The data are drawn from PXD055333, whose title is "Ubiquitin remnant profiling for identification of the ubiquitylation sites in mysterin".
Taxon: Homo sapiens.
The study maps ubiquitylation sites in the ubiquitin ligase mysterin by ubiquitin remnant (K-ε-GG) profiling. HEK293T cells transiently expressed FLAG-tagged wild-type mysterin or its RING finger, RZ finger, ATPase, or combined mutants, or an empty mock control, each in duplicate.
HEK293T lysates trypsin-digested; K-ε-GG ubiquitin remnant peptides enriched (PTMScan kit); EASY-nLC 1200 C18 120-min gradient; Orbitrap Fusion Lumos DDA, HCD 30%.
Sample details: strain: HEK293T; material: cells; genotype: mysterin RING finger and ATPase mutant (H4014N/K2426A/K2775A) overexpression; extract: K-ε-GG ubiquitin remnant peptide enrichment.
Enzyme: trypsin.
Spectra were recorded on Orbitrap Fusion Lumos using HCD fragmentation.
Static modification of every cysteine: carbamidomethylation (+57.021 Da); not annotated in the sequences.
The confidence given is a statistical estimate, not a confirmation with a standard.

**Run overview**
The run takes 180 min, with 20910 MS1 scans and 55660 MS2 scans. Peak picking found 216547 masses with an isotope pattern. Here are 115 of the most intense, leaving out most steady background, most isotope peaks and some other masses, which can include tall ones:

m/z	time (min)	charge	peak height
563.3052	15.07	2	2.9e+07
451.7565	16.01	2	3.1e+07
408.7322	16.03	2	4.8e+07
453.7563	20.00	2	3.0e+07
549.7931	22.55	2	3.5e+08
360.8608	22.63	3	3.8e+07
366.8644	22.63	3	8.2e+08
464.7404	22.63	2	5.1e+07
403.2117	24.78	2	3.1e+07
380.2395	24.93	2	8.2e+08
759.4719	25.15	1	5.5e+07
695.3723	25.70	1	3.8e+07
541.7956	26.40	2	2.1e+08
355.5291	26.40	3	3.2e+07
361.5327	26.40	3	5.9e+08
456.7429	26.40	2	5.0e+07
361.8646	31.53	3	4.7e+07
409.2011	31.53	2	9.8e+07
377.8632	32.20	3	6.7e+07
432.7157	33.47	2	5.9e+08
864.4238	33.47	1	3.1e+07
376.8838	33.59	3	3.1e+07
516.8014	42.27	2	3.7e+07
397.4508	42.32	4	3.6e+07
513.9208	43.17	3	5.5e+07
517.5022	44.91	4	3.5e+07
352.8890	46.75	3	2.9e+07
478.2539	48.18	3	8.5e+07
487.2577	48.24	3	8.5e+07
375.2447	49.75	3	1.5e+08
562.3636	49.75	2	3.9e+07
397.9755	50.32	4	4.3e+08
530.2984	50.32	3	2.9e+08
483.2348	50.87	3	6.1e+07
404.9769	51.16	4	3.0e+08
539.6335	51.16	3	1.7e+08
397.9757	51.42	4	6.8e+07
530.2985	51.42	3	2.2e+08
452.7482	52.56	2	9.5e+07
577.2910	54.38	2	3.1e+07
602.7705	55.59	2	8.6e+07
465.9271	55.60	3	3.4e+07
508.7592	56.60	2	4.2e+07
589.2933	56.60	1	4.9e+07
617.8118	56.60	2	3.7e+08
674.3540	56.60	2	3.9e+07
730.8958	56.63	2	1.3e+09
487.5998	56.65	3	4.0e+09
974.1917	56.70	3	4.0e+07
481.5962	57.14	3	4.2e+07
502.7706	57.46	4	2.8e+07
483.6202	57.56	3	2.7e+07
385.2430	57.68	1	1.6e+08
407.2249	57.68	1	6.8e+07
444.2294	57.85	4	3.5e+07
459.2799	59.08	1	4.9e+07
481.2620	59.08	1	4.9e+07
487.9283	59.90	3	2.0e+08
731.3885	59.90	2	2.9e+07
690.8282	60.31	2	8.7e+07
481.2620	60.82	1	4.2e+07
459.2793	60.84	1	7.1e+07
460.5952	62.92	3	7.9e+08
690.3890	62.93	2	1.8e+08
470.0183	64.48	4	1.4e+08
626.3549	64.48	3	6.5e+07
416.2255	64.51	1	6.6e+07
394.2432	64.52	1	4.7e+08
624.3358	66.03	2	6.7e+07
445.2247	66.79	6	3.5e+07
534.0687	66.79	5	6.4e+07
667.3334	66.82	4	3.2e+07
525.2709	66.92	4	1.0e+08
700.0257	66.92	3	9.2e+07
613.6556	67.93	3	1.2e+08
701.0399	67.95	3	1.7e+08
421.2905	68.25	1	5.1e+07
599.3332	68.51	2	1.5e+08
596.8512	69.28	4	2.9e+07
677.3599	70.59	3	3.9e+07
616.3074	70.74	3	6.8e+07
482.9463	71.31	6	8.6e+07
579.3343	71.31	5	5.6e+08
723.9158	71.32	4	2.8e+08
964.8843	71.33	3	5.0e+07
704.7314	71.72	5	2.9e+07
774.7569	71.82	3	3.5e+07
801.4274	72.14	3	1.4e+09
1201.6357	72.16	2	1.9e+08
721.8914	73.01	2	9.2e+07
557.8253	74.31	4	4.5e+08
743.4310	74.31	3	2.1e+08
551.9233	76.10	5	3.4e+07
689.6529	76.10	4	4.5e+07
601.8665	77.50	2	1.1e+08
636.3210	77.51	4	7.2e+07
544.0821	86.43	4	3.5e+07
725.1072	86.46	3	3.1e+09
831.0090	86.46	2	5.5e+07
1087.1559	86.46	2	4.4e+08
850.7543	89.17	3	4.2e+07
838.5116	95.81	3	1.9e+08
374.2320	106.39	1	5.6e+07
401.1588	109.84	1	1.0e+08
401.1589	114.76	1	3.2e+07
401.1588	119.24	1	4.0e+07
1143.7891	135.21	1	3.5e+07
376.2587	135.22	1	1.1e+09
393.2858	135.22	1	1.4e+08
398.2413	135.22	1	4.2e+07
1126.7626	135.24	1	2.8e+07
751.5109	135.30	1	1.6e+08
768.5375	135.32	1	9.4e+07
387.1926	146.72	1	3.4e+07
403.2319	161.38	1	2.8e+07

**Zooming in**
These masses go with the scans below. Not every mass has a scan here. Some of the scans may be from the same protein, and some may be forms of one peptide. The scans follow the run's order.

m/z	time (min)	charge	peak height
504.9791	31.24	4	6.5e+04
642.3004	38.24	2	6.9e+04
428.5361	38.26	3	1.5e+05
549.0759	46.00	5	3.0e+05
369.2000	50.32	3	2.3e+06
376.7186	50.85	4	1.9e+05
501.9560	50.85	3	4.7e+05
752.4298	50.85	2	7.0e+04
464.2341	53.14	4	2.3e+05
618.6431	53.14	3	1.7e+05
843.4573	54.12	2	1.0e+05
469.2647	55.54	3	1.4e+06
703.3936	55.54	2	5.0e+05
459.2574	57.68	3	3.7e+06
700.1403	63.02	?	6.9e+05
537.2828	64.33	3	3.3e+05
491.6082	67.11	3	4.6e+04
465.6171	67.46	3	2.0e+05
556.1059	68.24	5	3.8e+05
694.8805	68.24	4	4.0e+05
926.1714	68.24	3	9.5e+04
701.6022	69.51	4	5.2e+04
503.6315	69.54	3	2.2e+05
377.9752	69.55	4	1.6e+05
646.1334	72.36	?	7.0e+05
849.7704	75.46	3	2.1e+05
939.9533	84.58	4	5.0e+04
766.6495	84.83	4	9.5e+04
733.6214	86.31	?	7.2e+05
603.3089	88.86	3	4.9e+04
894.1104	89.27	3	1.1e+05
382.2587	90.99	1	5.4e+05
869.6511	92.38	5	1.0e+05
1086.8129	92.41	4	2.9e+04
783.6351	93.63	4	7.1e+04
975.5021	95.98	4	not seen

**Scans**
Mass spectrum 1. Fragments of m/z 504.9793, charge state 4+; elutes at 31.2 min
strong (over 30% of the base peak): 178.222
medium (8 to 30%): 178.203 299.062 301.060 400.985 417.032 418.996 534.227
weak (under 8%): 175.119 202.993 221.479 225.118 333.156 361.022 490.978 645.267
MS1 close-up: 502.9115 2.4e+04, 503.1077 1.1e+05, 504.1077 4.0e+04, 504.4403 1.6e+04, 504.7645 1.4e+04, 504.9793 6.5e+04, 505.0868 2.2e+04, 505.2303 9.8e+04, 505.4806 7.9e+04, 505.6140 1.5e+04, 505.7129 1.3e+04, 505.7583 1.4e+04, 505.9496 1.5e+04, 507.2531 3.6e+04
Likeliest peptide: K[+114.0429]DEFSTKCNQTDHHR
How sure: low, 55%
Lower-ranked matches: KDEFSTK[+114.0429]CNQTDHHR - very low, 30%
The fragments leave the site open.
Assignments for the leading candidate:
534.227,y8++
175.119,y1+
333.156,y5++
225.118,y3++

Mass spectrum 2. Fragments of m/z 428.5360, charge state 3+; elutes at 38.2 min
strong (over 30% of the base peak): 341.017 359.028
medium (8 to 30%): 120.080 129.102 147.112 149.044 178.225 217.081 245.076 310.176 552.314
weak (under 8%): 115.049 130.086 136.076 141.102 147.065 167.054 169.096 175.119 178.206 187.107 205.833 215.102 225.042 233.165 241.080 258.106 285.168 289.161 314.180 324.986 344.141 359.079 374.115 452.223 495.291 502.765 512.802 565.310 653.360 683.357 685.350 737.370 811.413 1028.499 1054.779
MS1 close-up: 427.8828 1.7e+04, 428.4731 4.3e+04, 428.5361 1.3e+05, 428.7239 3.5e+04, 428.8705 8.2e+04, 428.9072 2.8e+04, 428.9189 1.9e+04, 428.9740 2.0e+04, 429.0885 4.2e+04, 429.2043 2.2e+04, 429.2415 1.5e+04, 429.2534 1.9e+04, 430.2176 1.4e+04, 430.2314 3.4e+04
Likeliest peptide: VDEEQMK[+114.0429]YK
How sure: high, 99%
Assignments:
129.102,y1-H2O+
310.176,y2+
147.112,y1+
552.314,y3+
683.357,y4+
187.107,a2+
136.076,imm(Y)
215.102,b2+
130.086,y1-NH3+
811.413,y5+
344.141,b3+

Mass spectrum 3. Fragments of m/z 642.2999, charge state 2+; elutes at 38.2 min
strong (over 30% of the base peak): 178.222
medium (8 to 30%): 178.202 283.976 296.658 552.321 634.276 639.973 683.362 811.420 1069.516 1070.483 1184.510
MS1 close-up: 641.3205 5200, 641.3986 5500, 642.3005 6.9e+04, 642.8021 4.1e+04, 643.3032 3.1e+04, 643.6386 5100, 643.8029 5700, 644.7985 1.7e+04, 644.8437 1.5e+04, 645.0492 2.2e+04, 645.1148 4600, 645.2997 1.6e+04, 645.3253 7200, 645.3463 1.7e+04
Same neutral mass as scan 2, in a different charge state and at about the same time. The peaks in common include that scan's y3+, y4+ and y5+.
Likeliest peptide: VDEEQMK[+114.0429]YK
How sure: fairly high, 85%
Lower-ranked matches: VDEEQMKYK[+114.0429] - very low, 10%
The fragments leave the site open.
Assignments for the leading candidate:
1069.516,y7+
811.420,y5+
683.362,y4+
552.321,y3+

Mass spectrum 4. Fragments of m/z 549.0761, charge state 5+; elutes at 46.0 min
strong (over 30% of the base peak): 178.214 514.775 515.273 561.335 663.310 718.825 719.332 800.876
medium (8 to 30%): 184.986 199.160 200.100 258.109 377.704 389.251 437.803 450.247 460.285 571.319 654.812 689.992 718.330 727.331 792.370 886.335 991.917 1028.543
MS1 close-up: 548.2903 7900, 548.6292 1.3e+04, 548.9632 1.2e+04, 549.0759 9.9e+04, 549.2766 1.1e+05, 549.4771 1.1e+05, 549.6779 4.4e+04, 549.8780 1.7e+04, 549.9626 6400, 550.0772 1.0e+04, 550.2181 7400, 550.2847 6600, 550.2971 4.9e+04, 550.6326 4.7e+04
Likeliest peptide: KKDQVTAQEIFQDNHEDGPTAK[+114.0429]K
How sure: medium, 65%
Lower-ranked matches: KKDQVTAQEIFQDNHEDGPTAKK[+114.0429] - very low, 25%
The fragments leave the site open.
Assignments for the leading candidate:
800.876,y13++
719.332,y12-NH3++ iso1
515.273,b9++ iso1
718.825,y12-NH3++
663.310,y11++
514.775,b9++
561.335,y4+
727.331,y12++
389.251,y2+
1028.543,b9+
460.285,y3+
571.319,b10++
718.330,y12-H2O++
792.370,y13-NH3++
377.704,b7-NH3++
450.247,b8++
258.109,internal QE

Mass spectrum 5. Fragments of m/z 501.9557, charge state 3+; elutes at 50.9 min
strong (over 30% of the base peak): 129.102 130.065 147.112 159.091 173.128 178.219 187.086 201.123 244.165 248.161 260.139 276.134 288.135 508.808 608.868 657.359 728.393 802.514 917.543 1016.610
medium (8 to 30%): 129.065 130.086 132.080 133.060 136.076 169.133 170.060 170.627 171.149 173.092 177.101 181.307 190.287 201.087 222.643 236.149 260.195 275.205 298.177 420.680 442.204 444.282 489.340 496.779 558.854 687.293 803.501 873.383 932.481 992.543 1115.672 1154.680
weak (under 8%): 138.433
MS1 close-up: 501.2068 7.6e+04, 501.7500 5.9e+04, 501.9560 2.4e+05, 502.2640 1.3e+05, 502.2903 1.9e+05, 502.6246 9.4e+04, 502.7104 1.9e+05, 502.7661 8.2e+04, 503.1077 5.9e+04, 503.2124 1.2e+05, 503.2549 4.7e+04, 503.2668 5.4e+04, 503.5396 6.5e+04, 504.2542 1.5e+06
Likeliest peptide: TWTVVDAK[+114.0429]TLKK
How sure: high, 98%
Assignments:
260.139,a2+
1016.610,y8+
917.543,y7+
159.091,imm(W)
608.868,y10++
288.135,b2+
508.808,y8++
129.102,y1-H2O+
147.112,y1+
802.514,y6+
130.086,y1-NH3+
489.340,y4+
1115.672,y9+
275.205,y2+

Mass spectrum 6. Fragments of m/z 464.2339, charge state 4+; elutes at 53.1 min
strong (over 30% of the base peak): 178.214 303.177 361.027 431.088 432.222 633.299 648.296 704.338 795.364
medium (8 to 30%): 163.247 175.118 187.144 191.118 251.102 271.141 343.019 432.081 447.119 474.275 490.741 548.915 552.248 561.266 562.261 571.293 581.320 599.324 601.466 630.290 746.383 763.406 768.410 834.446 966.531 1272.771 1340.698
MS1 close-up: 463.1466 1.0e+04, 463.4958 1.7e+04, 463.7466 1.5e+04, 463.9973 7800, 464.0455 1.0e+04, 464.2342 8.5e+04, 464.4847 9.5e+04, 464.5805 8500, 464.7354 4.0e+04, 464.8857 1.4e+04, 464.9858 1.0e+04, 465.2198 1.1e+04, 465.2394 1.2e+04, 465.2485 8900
Likeliest peptide: AFREEAIK[+114.0429]FSEEQR
How sure: high, 99%
Assignments:
795.364,y6+
648.296,y5+
633.299,b5+
303.177,y2+
432.222,y3+
704.338,b6+
561.266,y4+
630.290,y5-H2O+
191.118,a2+
175.118,y1+
562.261,internal FREE

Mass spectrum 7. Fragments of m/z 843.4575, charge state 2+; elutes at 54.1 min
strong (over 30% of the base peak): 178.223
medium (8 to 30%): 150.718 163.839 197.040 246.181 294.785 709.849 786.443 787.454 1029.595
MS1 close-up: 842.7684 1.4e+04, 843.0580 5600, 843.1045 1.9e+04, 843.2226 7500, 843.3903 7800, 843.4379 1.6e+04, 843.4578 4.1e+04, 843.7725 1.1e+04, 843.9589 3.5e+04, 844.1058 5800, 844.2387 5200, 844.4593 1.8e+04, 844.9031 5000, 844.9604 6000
Likeliest peptide: GITEQQK[+114.0429]EGLEIVK
How sure: low, 60%
Assignments:
246.181,y2+
787.454,y7+
1029.595,y8+

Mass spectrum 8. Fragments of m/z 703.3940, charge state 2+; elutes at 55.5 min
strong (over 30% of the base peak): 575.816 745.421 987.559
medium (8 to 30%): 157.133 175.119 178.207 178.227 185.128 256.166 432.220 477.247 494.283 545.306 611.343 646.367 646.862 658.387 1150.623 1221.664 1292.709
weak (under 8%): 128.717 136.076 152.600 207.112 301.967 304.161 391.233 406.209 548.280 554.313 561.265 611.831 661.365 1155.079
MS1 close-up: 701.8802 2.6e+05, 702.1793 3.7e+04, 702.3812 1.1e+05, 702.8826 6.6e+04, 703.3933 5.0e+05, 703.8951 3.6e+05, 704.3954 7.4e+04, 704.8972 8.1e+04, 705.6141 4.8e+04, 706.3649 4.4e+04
Likeliest peptide: IAAYK[+114.0429]SILQER
How sure: high, 99%
Assignments:
745.421,y6+
987.559,y7+
575.816,y8++
185.128,b2+
1221.664,y9+
545.306,y4+
1150.623,y8+
256.166,b3+
432.220,y3+
658.387,y5+
494.283,y7++
646.862,y10++
157.133,a2+
477.247,internal AYK[+114.0429]
175.119,y1+
1292.709,y10+
611.343,y9++
304.161,y2+
136.076,imm(Y)
548.280,internal AAYK[+114.0429]
661.365,b5+
406.209,internal YK[+114.0429]

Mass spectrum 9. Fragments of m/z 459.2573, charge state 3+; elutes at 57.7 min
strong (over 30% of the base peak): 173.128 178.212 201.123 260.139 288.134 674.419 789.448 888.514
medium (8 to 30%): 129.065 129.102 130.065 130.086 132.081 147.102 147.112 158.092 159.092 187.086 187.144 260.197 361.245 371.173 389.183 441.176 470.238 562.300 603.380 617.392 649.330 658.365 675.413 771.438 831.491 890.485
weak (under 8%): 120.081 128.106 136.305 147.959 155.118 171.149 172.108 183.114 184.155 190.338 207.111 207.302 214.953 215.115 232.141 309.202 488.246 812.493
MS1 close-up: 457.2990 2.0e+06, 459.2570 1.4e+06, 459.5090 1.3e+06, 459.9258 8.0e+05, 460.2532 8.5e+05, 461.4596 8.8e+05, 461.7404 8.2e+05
Relative to scan 5, the neutral mass is about 128.10 Da lighter. The peaks in common include that scan's b2+ and y1+. Shifted by that mass: scan 5's y4+ to 361.245 (y3+ here), y6+ to 674.419 (y5+ here), y7+ to 789.448 (y6+ here), y8+ to 888.514 (y7+ here).
Likeliest peptide: TWTVVDAK[+114.0429]TLK
How sure: high, 99%
Assignments:
173.128,internal TV-CO
260.139,a2+
789.448,y6+
888.514,y7+
288.134,b2+
201.123,internal TV
674.419,y5+
129.102,y1-H2O+
371.173,b3-H2O+
147.112,y1+
361.245,y3+
603.380,y4+
470.238,b4-H2O+
159.092,imm(W)
130.086,y1-NH3+
389.183,b3+
260.197,y2+
771.438,y6-H2O+
183.114,internal TV-H2O
488.246,b4+

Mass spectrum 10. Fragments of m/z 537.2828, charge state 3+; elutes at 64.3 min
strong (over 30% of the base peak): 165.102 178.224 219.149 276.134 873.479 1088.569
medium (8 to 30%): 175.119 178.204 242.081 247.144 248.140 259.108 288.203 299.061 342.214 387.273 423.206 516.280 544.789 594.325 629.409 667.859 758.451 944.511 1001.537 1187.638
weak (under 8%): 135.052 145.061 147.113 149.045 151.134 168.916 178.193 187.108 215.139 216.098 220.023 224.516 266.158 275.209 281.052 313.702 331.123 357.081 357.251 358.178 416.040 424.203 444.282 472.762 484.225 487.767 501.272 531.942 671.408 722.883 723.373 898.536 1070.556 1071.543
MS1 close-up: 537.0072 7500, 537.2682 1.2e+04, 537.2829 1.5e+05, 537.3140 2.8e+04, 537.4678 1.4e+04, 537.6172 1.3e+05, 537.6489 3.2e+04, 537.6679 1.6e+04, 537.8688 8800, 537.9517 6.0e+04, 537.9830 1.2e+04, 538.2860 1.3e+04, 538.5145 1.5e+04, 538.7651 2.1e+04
Likeliest peptide: FQFVSGADEK[+114.0429]VLR
How sure: high, 99%
Assignments:
1088.569,y9+
219.149,internal FV-CO
276.134,b2+
873.479,y6+
544.789,y9++
1001.537,y8+
387.273,y3+
629.409,y4+
288.203,y2+
259.108,b2-NH3+
758.451,y5+
247.144,internal FV
175.119,y1+
423.206,b3+
944.511,y7+
342.214,internal K[+114.0429]V
667.859,y11++
1187.638,y10+
594.325,y10++
248.140,a2+
722.883,y12-H2O++
1070.556,y9-H2O+
472.762,y7++
501.272,y8++
1071.543,y9-NH3+
723.373,y12-NH3++
331.123,internal SGAD
187.108,internal VS
145.061,internal SG
216.098,internal SGA

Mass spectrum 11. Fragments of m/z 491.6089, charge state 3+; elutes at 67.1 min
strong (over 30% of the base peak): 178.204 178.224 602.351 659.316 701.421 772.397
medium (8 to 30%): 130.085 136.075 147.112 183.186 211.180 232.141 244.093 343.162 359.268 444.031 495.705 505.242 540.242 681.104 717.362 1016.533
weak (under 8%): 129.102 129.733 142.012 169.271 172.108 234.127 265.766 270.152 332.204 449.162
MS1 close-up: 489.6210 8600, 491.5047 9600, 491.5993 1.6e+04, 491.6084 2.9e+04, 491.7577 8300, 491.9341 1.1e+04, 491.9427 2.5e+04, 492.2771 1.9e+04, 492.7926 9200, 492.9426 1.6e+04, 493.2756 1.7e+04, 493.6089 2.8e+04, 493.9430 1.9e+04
Likeliest peptide: FK[+114.0429]DPGLVDQLVK
How sure: high, 99%
Assignments:
602.351,y5+
701.421,y6+
659.316,b5+
772.397,b6+
343.162,internal VDQ
505.242,b3+
130.085,y1-NH3+
147.112,y1+
359.268,y3+
129.102,y1-H2O+

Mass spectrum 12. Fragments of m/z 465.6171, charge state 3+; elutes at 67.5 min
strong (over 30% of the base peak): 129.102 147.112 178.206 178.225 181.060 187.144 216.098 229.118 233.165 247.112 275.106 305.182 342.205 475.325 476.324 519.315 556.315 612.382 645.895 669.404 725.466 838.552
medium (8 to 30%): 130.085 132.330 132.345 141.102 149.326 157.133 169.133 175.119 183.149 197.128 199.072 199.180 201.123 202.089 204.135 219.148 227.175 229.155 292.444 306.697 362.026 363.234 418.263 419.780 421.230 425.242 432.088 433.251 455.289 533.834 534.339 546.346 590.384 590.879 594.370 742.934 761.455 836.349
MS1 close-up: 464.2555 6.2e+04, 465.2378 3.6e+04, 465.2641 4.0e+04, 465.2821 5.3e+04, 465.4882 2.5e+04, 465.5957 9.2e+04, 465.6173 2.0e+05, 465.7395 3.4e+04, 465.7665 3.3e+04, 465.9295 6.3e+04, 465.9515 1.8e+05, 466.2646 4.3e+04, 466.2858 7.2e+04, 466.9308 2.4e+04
Likeliest peptide: SQLDIIIHSLKK
How sure: high, 99%
Assignments:
216.098,b2+
725.466,y6+
612.382,y5+
838.552,y7+
129.102,y1-H2O+
342.205,internal LDI
476.324,y8++
147.112,y1+
475.325,y4+
645.895,y11-NH3++
534.339,y9++ iso1
590.384,y10++
533.834,y9++
455.289,internal LDII
419.780,y7++
130.085,y1-NH3+
363.234,y6++
306.697,y5++
594.370,y5-H2O+
199.072,b2-NH3+

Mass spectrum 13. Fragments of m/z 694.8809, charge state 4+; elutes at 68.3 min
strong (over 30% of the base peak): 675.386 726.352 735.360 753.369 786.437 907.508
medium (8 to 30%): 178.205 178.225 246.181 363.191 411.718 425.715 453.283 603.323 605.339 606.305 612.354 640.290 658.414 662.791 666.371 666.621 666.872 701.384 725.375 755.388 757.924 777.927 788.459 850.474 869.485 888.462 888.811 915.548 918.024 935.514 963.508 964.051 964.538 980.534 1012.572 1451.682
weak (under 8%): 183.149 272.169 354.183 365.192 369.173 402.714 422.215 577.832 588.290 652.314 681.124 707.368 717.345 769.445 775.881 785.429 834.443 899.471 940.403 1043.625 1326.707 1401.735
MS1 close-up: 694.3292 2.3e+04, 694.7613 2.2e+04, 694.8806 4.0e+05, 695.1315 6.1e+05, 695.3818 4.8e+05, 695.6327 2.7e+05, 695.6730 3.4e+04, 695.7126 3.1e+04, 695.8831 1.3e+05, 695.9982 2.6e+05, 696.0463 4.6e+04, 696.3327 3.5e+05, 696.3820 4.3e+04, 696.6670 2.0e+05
Likeliest peptide: LGGHGPSFPLK[+114.0429]GITEQQKEGLEIVK
How sure: high, 99%
Assignments:
786.437,y14++
753.369,b8+
675.386,y17+++
907.508,y15++
735.360,b8-H2O+
963.508,b10+
425.715,b9++
1012.572,y17++
701.384,y12++
453.283,internal PLK[+114.0429]
757.924,y13++
964.051,y16++
246.181,y2+
603.323,b11++
777.927,y14-NH3++
605.339,y15+++
915.548,y8+
658.414,y6+
725.375,a8+
850.474,y22+++
935.514,a10+
606.305,b7+
869.485,y23+++
365.192,b4+
577.832,y10-NH3++
769.445,y7-H2O+
422.215,b5+
1043.625,y9+
588.290,b7-H2O+

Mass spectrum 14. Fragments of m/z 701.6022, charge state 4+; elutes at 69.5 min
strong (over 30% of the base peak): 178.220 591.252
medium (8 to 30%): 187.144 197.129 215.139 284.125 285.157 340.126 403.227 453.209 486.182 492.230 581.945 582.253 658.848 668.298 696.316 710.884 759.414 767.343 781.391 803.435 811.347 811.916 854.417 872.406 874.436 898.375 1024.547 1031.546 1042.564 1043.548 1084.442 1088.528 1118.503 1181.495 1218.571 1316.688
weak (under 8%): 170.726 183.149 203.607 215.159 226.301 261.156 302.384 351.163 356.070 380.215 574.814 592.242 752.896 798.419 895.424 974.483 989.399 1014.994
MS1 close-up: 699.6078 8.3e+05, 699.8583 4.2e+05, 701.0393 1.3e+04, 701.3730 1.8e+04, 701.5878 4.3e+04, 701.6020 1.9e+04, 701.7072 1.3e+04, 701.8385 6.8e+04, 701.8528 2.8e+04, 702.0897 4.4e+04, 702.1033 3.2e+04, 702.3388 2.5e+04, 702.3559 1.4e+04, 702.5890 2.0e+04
Likeliest peptide: EIGNLLHPSVPISNDEDVDNK[+114.0429]VER
How sure: fairly high, 90%
Assignments:
215.139,a2+
874.436,y6+
872.406,y14++
1042.564,b10-H2O+
1088.528,y8+
767.343,y12++
759.414,y5+
854.417,y22+++
581.945,y14+++
403.227,y3+
1043.548,b10-NH3+
285.157,internal IGN
380.215,y5++

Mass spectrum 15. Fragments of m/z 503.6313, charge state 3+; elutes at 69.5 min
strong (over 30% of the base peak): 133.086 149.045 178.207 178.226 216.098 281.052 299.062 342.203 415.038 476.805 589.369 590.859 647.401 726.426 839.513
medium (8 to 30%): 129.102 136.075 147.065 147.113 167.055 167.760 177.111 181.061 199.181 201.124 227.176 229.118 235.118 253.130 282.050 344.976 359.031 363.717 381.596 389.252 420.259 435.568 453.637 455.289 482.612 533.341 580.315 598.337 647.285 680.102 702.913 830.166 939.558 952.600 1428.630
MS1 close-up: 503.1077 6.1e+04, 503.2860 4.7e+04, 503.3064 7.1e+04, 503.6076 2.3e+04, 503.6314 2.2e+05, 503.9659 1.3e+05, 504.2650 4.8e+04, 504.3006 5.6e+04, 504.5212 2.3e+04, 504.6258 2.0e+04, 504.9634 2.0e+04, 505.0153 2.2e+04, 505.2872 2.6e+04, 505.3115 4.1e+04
Against scan 12, the neutral mass is about 114.04 Da heavier. Shared peaks include scan 12's b2+ and y1+. Shifted by that mass, divided by the ion's charge: scan 12's y4+ to 589.369, y5+ to 726.426, y5++ to 363.717, y6+ to 839.513, y6++ to 420.259.
Likeliest peptide: SQLDIIIHSLK[+114.0429]K
How sure: fairly high, 95%
Assignments:
216.098,b2+
647.401,y10++
726.426,y5+
839.513,y6+
342.203,internal LDI
590.859,y9++
476.805,y7++
589.369,y4+
129.102,y1-H2O+
420.259,y6++
533.341,y8++
952.600,y7+
455.289,internal LDII
702.913,y11-NH3++
389.252,y2+
363.717,y5++
147.113,y1+

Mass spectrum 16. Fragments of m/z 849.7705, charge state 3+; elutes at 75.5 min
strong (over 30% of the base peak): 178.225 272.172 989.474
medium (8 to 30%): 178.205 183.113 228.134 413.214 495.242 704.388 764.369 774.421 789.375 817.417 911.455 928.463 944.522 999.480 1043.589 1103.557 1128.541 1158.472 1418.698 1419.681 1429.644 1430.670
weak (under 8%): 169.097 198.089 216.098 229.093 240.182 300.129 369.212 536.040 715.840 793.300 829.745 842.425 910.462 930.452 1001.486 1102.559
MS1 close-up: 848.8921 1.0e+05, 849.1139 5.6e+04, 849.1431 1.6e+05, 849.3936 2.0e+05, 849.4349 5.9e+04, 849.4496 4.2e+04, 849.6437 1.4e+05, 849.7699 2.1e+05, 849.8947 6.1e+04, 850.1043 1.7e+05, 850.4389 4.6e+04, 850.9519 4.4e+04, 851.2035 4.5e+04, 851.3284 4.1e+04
Likeliest peptide: INNAAFEAVVVTNTIPQEDKMK[+114.0429] picked at isotope +1
How sure: low, 50%
Lower-ranked matches: INNAAFEAVVVTNTIPQEDK[+114.0429]MK picked at isotope +1 - very low, 35%
The fragments leave the site open.
Assignments for the leading candidate:
989.474,y7+
1418.698,y11+
495.242,y7++
228.134,b2+
764.369,y5+
1103.557,y8+ iso1
413.214,b4+
1102.559,y8+
300.129,internal NNA

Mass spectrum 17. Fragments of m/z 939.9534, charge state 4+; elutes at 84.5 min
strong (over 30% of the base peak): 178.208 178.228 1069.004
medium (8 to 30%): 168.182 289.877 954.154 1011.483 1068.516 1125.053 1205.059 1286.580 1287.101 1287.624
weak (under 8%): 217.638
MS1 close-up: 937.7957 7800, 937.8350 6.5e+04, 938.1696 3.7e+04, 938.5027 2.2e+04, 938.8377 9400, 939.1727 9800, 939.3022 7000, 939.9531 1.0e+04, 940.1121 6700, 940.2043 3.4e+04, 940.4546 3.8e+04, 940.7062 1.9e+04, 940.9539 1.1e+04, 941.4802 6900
Likeliest peptide: KEDIQK[+114.0429]ETVYCLNDDDETEVLKEDIIQGFR
How sure: very low, 30%
Lower-ranked matches: K[+114.0429]EDIQKETVYCLNDDDETEVLKEDIIQGFR - very low, 30%
The fragments leave the site open.
Assignments for the leading candidate:
1068.516,y18++
1286.580,y21++
1125.053,y19++
1205.059,y20++
1011.483,y17++

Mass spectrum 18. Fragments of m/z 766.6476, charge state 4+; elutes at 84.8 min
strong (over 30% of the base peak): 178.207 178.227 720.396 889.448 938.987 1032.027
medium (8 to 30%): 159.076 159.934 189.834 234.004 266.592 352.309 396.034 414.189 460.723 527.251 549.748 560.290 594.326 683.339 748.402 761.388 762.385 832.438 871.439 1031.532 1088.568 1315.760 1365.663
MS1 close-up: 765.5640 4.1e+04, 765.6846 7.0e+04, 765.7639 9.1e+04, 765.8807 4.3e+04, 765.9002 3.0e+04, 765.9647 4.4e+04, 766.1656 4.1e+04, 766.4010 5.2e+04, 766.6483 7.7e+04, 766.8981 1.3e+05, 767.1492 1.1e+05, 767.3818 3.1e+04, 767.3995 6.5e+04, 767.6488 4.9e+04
Likeliest peptide: KYAPTEAQLNAVDALIDSMSLAK[+114.0429]KDEK
How sure: very low, 30%
Lower-ranked matches: KYAPTEAQLNAVDALIDSMSLAKK[+114.0429]DEK - very low, 25%
The fragments leave the site open.
Assignments for the leading candidate:
889.448,b8+
1032.027,y18++ iso1
938.987,y16++
1365.663,y11+
832.438,y6+
1031.532,y18++
762.385,precursor-NH3++++
761.388,b7+
683.339,y11++
527.251,internal PTEAQ
871.439,b8-H2O+

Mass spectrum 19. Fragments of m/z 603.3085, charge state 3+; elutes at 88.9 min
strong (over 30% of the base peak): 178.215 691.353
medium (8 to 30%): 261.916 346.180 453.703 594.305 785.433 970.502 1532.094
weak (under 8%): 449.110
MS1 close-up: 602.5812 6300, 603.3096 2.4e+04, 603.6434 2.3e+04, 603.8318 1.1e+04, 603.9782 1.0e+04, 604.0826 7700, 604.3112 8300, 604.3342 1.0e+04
Likeliest peptide: K[+114.0429]LDLEAWFPGSGAFR
How sure: low, 60%
Assignments:
691.353,y7+
346.180,y7++
594.305,y6+
970.502,b7+

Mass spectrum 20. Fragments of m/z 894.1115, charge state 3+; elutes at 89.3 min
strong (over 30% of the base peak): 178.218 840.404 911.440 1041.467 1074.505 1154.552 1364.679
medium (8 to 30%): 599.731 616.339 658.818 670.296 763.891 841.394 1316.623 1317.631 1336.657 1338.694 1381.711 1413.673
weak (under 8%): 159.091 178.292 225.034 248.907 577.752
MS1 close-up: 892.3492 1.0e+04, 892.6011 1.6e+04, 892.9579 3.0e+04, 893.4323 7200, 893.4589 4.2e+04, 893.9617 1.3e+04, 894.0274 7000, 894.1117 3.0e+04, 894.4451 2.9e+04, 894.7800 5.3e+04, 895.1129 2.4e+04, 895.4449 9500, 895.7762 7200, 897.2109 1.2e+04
Likeliest peptide: DEWLRPEDLPIK[+114.0429]YAGLSTCFR
How sure: fairly high, 90%
Assignments:
1154.552,b9+
1074.505,y9+
911.440,y8+
840.404,y7+
1364.679,b11+
1041.467,b8+
763.891,y12++
1317.631,y10+ iso1
670.296,y5+
1316.623,y10+
658.818,y10++
159.091,imm(W)

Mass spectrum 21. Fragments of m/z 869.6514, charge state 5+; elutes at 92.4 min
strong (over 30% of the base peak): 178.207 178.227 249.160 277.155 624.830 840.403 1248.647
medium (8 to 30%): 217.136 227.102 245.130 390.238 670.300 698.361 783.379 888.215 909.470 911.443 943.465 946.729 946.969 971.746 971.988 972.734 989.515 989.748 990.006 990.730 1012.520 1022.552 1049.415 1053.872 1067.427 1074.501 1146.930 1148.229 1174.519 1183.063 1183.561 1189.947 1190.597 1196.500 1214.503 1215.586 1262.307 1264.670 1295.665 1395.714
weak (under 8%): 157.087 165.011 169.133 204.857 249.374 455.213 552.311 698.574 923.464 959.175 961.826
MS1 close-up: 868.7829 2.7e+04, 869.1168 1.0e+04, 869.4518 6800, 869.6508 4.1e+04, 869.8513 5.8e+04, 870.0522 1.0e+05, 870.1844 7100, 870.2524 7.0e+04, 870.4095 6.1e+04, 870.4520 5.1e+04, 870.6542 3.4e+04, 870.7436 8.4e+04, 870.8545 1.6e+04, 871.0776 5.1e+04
Relative to scan 20, this peptide measures about 1663.91 Da heavier. Recurring here: scan 20's y5+, y7+, y8+ and y9+.
Likeliest peptide: YLIATSEQPIAALHRDEWLRPEDLPIK[+114.0429]YAGLSTCFR
How sure: fairly high, 90%
Assignments:
277.155,b2+
249.160,a2+
840.403,y7+
1074.501,y9+
911.443,y8+
1146.930,y28+++
670.300,y5+
1295.665,b22++
783.379,y6+
390.238,b3+
455.213,internal PEDL

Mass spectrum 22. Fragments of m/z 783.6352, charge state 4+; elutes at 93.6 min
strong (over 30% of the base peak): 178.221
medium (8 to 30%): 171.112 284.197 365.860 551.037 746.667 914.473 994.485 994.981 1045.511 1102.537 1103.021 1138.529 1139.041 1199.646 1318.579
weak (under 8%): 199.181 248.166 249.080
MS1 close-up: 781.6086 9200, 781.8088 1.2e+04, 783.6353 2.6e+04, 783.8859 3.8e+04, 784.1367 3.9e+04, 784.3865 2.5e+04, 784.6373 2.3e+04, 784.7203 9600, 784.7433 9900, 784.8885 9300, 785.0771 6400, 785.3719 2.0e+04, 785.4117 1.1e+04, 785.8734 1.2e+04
Likeliest peptide: VAILVDDMADTCGTICHAADK[+114.0429]LLSAGATK
How sure: low, 55%
Lower-ranked matches: VAILVDDMADTCGTICHAADKLLSAGATK[+114.0429] - very low, 5%
The fragments leave the site open.
Assignments for the leading candidate:
914.473,y17++
994.981,y18++ iso1
284.197,b3+
994.485,y18++
1318.579,y24++
171.112,b2+

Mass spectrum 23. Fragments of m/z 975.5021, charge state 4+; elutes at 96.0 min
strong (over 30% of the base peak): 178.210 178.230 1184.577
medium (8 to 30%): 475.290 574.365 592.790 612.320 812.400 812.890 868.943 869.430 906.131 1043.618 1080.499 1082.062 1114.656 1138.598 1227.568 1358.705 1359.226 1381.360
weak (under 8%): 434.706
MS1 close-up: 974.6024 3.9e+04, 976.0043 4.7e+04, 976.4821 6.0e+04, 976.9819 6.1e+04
Likeliest peptide: KKEPVGDDESVPENVLSFDDLTADALANLK[+114.0429]VSQIK
How sure: low, 60%
Assignments:
1184.577,b11+
1114.656,y9+
592.790,b11++
1043.618,y8+
868.943,b16++
1082.062,y19++
475.290,y4+
812.400,b15++
1138.598,y20++
869.430,b8+
574.365,y5+

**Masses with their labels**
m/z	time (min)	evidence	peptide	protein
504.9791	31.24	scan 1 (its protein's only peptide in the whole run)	K[+114.0429]DEFSTKCNQTDHHR (site uncertain)	FBXO31 (rests on one peptide)
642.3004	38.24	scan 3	VDEEQMK[+114.0429]YK (site uncertain)	XRCC5
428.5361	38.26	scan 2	VDEEQMK[+114.0429]YK	XRCC5
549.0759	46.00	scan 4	KKDQVTAQEIFQDNHEDGPTAK[+114.0429]K (site uncertain)	XRCC5
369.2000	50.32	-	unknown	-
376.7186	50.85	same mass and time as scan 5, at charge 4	TWTVVDAK[+114.0429]TLKK	XRCC5
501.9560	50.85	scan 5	TWTVVDAK[+114.0429]TLKK	XRCC5
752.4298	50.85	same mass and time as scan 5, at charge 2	TWTVVDAK[+114.0429]TLKK	XRCC5
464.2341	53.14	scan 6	AFREEAIK[+114.0429]FSEEQR	XRCC5
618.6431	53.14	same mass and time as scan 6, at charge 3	AFREEAIK[+114.0429]FSEEQR	XRCC5
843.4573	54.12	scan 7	GITEQQK[+114.0429]EGLEIVK (uncertain)	XRCC5, if the peptide is right
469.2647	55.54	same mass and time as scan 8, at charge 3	IAAYK[+114.0429]SILQER	XRCC5
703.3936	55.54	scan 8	IAAYK[+114.0429]SILQER	XRCC5
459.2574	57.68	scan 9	TWTVVDAK[+114.0429]TLK	XRCC5
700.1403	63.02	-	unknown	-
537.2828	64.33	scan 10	FQFVSGADEK[+114.0429]VLR	ELP2
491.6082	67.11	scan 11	FK[+114.0429]DPGLVDQLVK	SARS1
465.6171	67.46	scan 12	SQLDIIIHSLKK	XRCC5
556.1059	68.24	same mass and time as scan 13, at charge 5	LGGHGPSFPLK[+114.0429]GITEQQKEGLEIVK	XRCC5
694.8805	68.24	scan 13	LGGHGPSFPLK[+114.0429]GITEQQKEGLEIVK	XRCC5
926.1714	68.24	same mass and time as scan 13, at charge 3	LGGHGPSFPLK[+114.0429]GITEQQKEGLEIVK	XRCC5
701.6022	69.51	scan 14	EIGNLLHPSVPISNDEDVDNK[+114.0429]VER	SARS1
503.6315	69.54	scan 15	SQLDIIIHSLK[+114.0429]K	XRCC5
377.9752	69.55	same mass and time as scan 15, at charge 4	SQLDIIIHSLK[+114.0429]K	XRCC5
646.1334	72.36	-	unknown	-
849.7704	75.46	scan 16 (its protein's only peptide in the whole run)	INNAAFEAVVVTNTIPQEDKMK[+114.0429] picked at isotope +1 (site uncertain)	PRPS2 (rests on one peptide)
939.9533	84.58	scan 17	KEDIQK[+114.0429]ETVYCLNDDDETEVLKEDIIQGFR (only a guess)	XRCC5, if the peptide is right
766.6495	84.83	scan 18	KYAPTEAQLNAVDALIDSMSLAK[+114.0429]KDEK (only a guess)	XRCC5, if the peptide is right
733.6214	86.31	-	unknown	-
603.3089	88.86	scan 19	K[+114.0429]LDLEAWFPGSGAFR (uncertain)	SARS1, if the peptide is right
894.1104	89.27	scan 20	DEWLRPEDLPIK[+114.0429]YAGLSTCFR	SARS1
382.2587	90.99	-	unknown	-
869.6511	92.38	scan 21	YLIATSEQPIAALHRDEWLRPEDLPIK[+114.0429]YAGLSTCFR	SARS1
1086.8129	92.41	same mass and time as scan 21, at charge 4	YLIATSEQPIAALHRDEWLRPEDLPIK[+114.0429]YAGLSTCFR	SARS1
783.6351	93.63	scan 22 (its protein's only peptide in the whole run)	VAILVDDMADTCGTICHAADK[+114.0429]LLSAGATK (uncertain)	PRPS2, if the peptide is right (rests on one peptide)
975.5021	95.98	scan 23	KKEPVGDDESVPENVLSFDDLTADALANLK[+114.0429]VSQIK (uncertain)	SARS1, if the peptide is right

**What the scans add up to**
- Scans 2, 3, 4, 5, 6, 8, 9, 12, 13 and 15: 8 peptides of X-ray repair cross-complementing protein 5 (XRCC5, P13010). These scans cover residues 145-156, 185-209, 261-271, 275-286, 326-334, 544-566 and 641-654 of its 732 residues. Scans 7, 17 and 18 may belong here too.
- Scans 11, 14, 20 and 21: 4 peptides of Serine--tRNA ligase, cytoplasmic (SARS1, P49591). These scans cover residues 27-38, 134-157 and 267-302 of its 514 residues. Scans 19 and 23 may belong here too.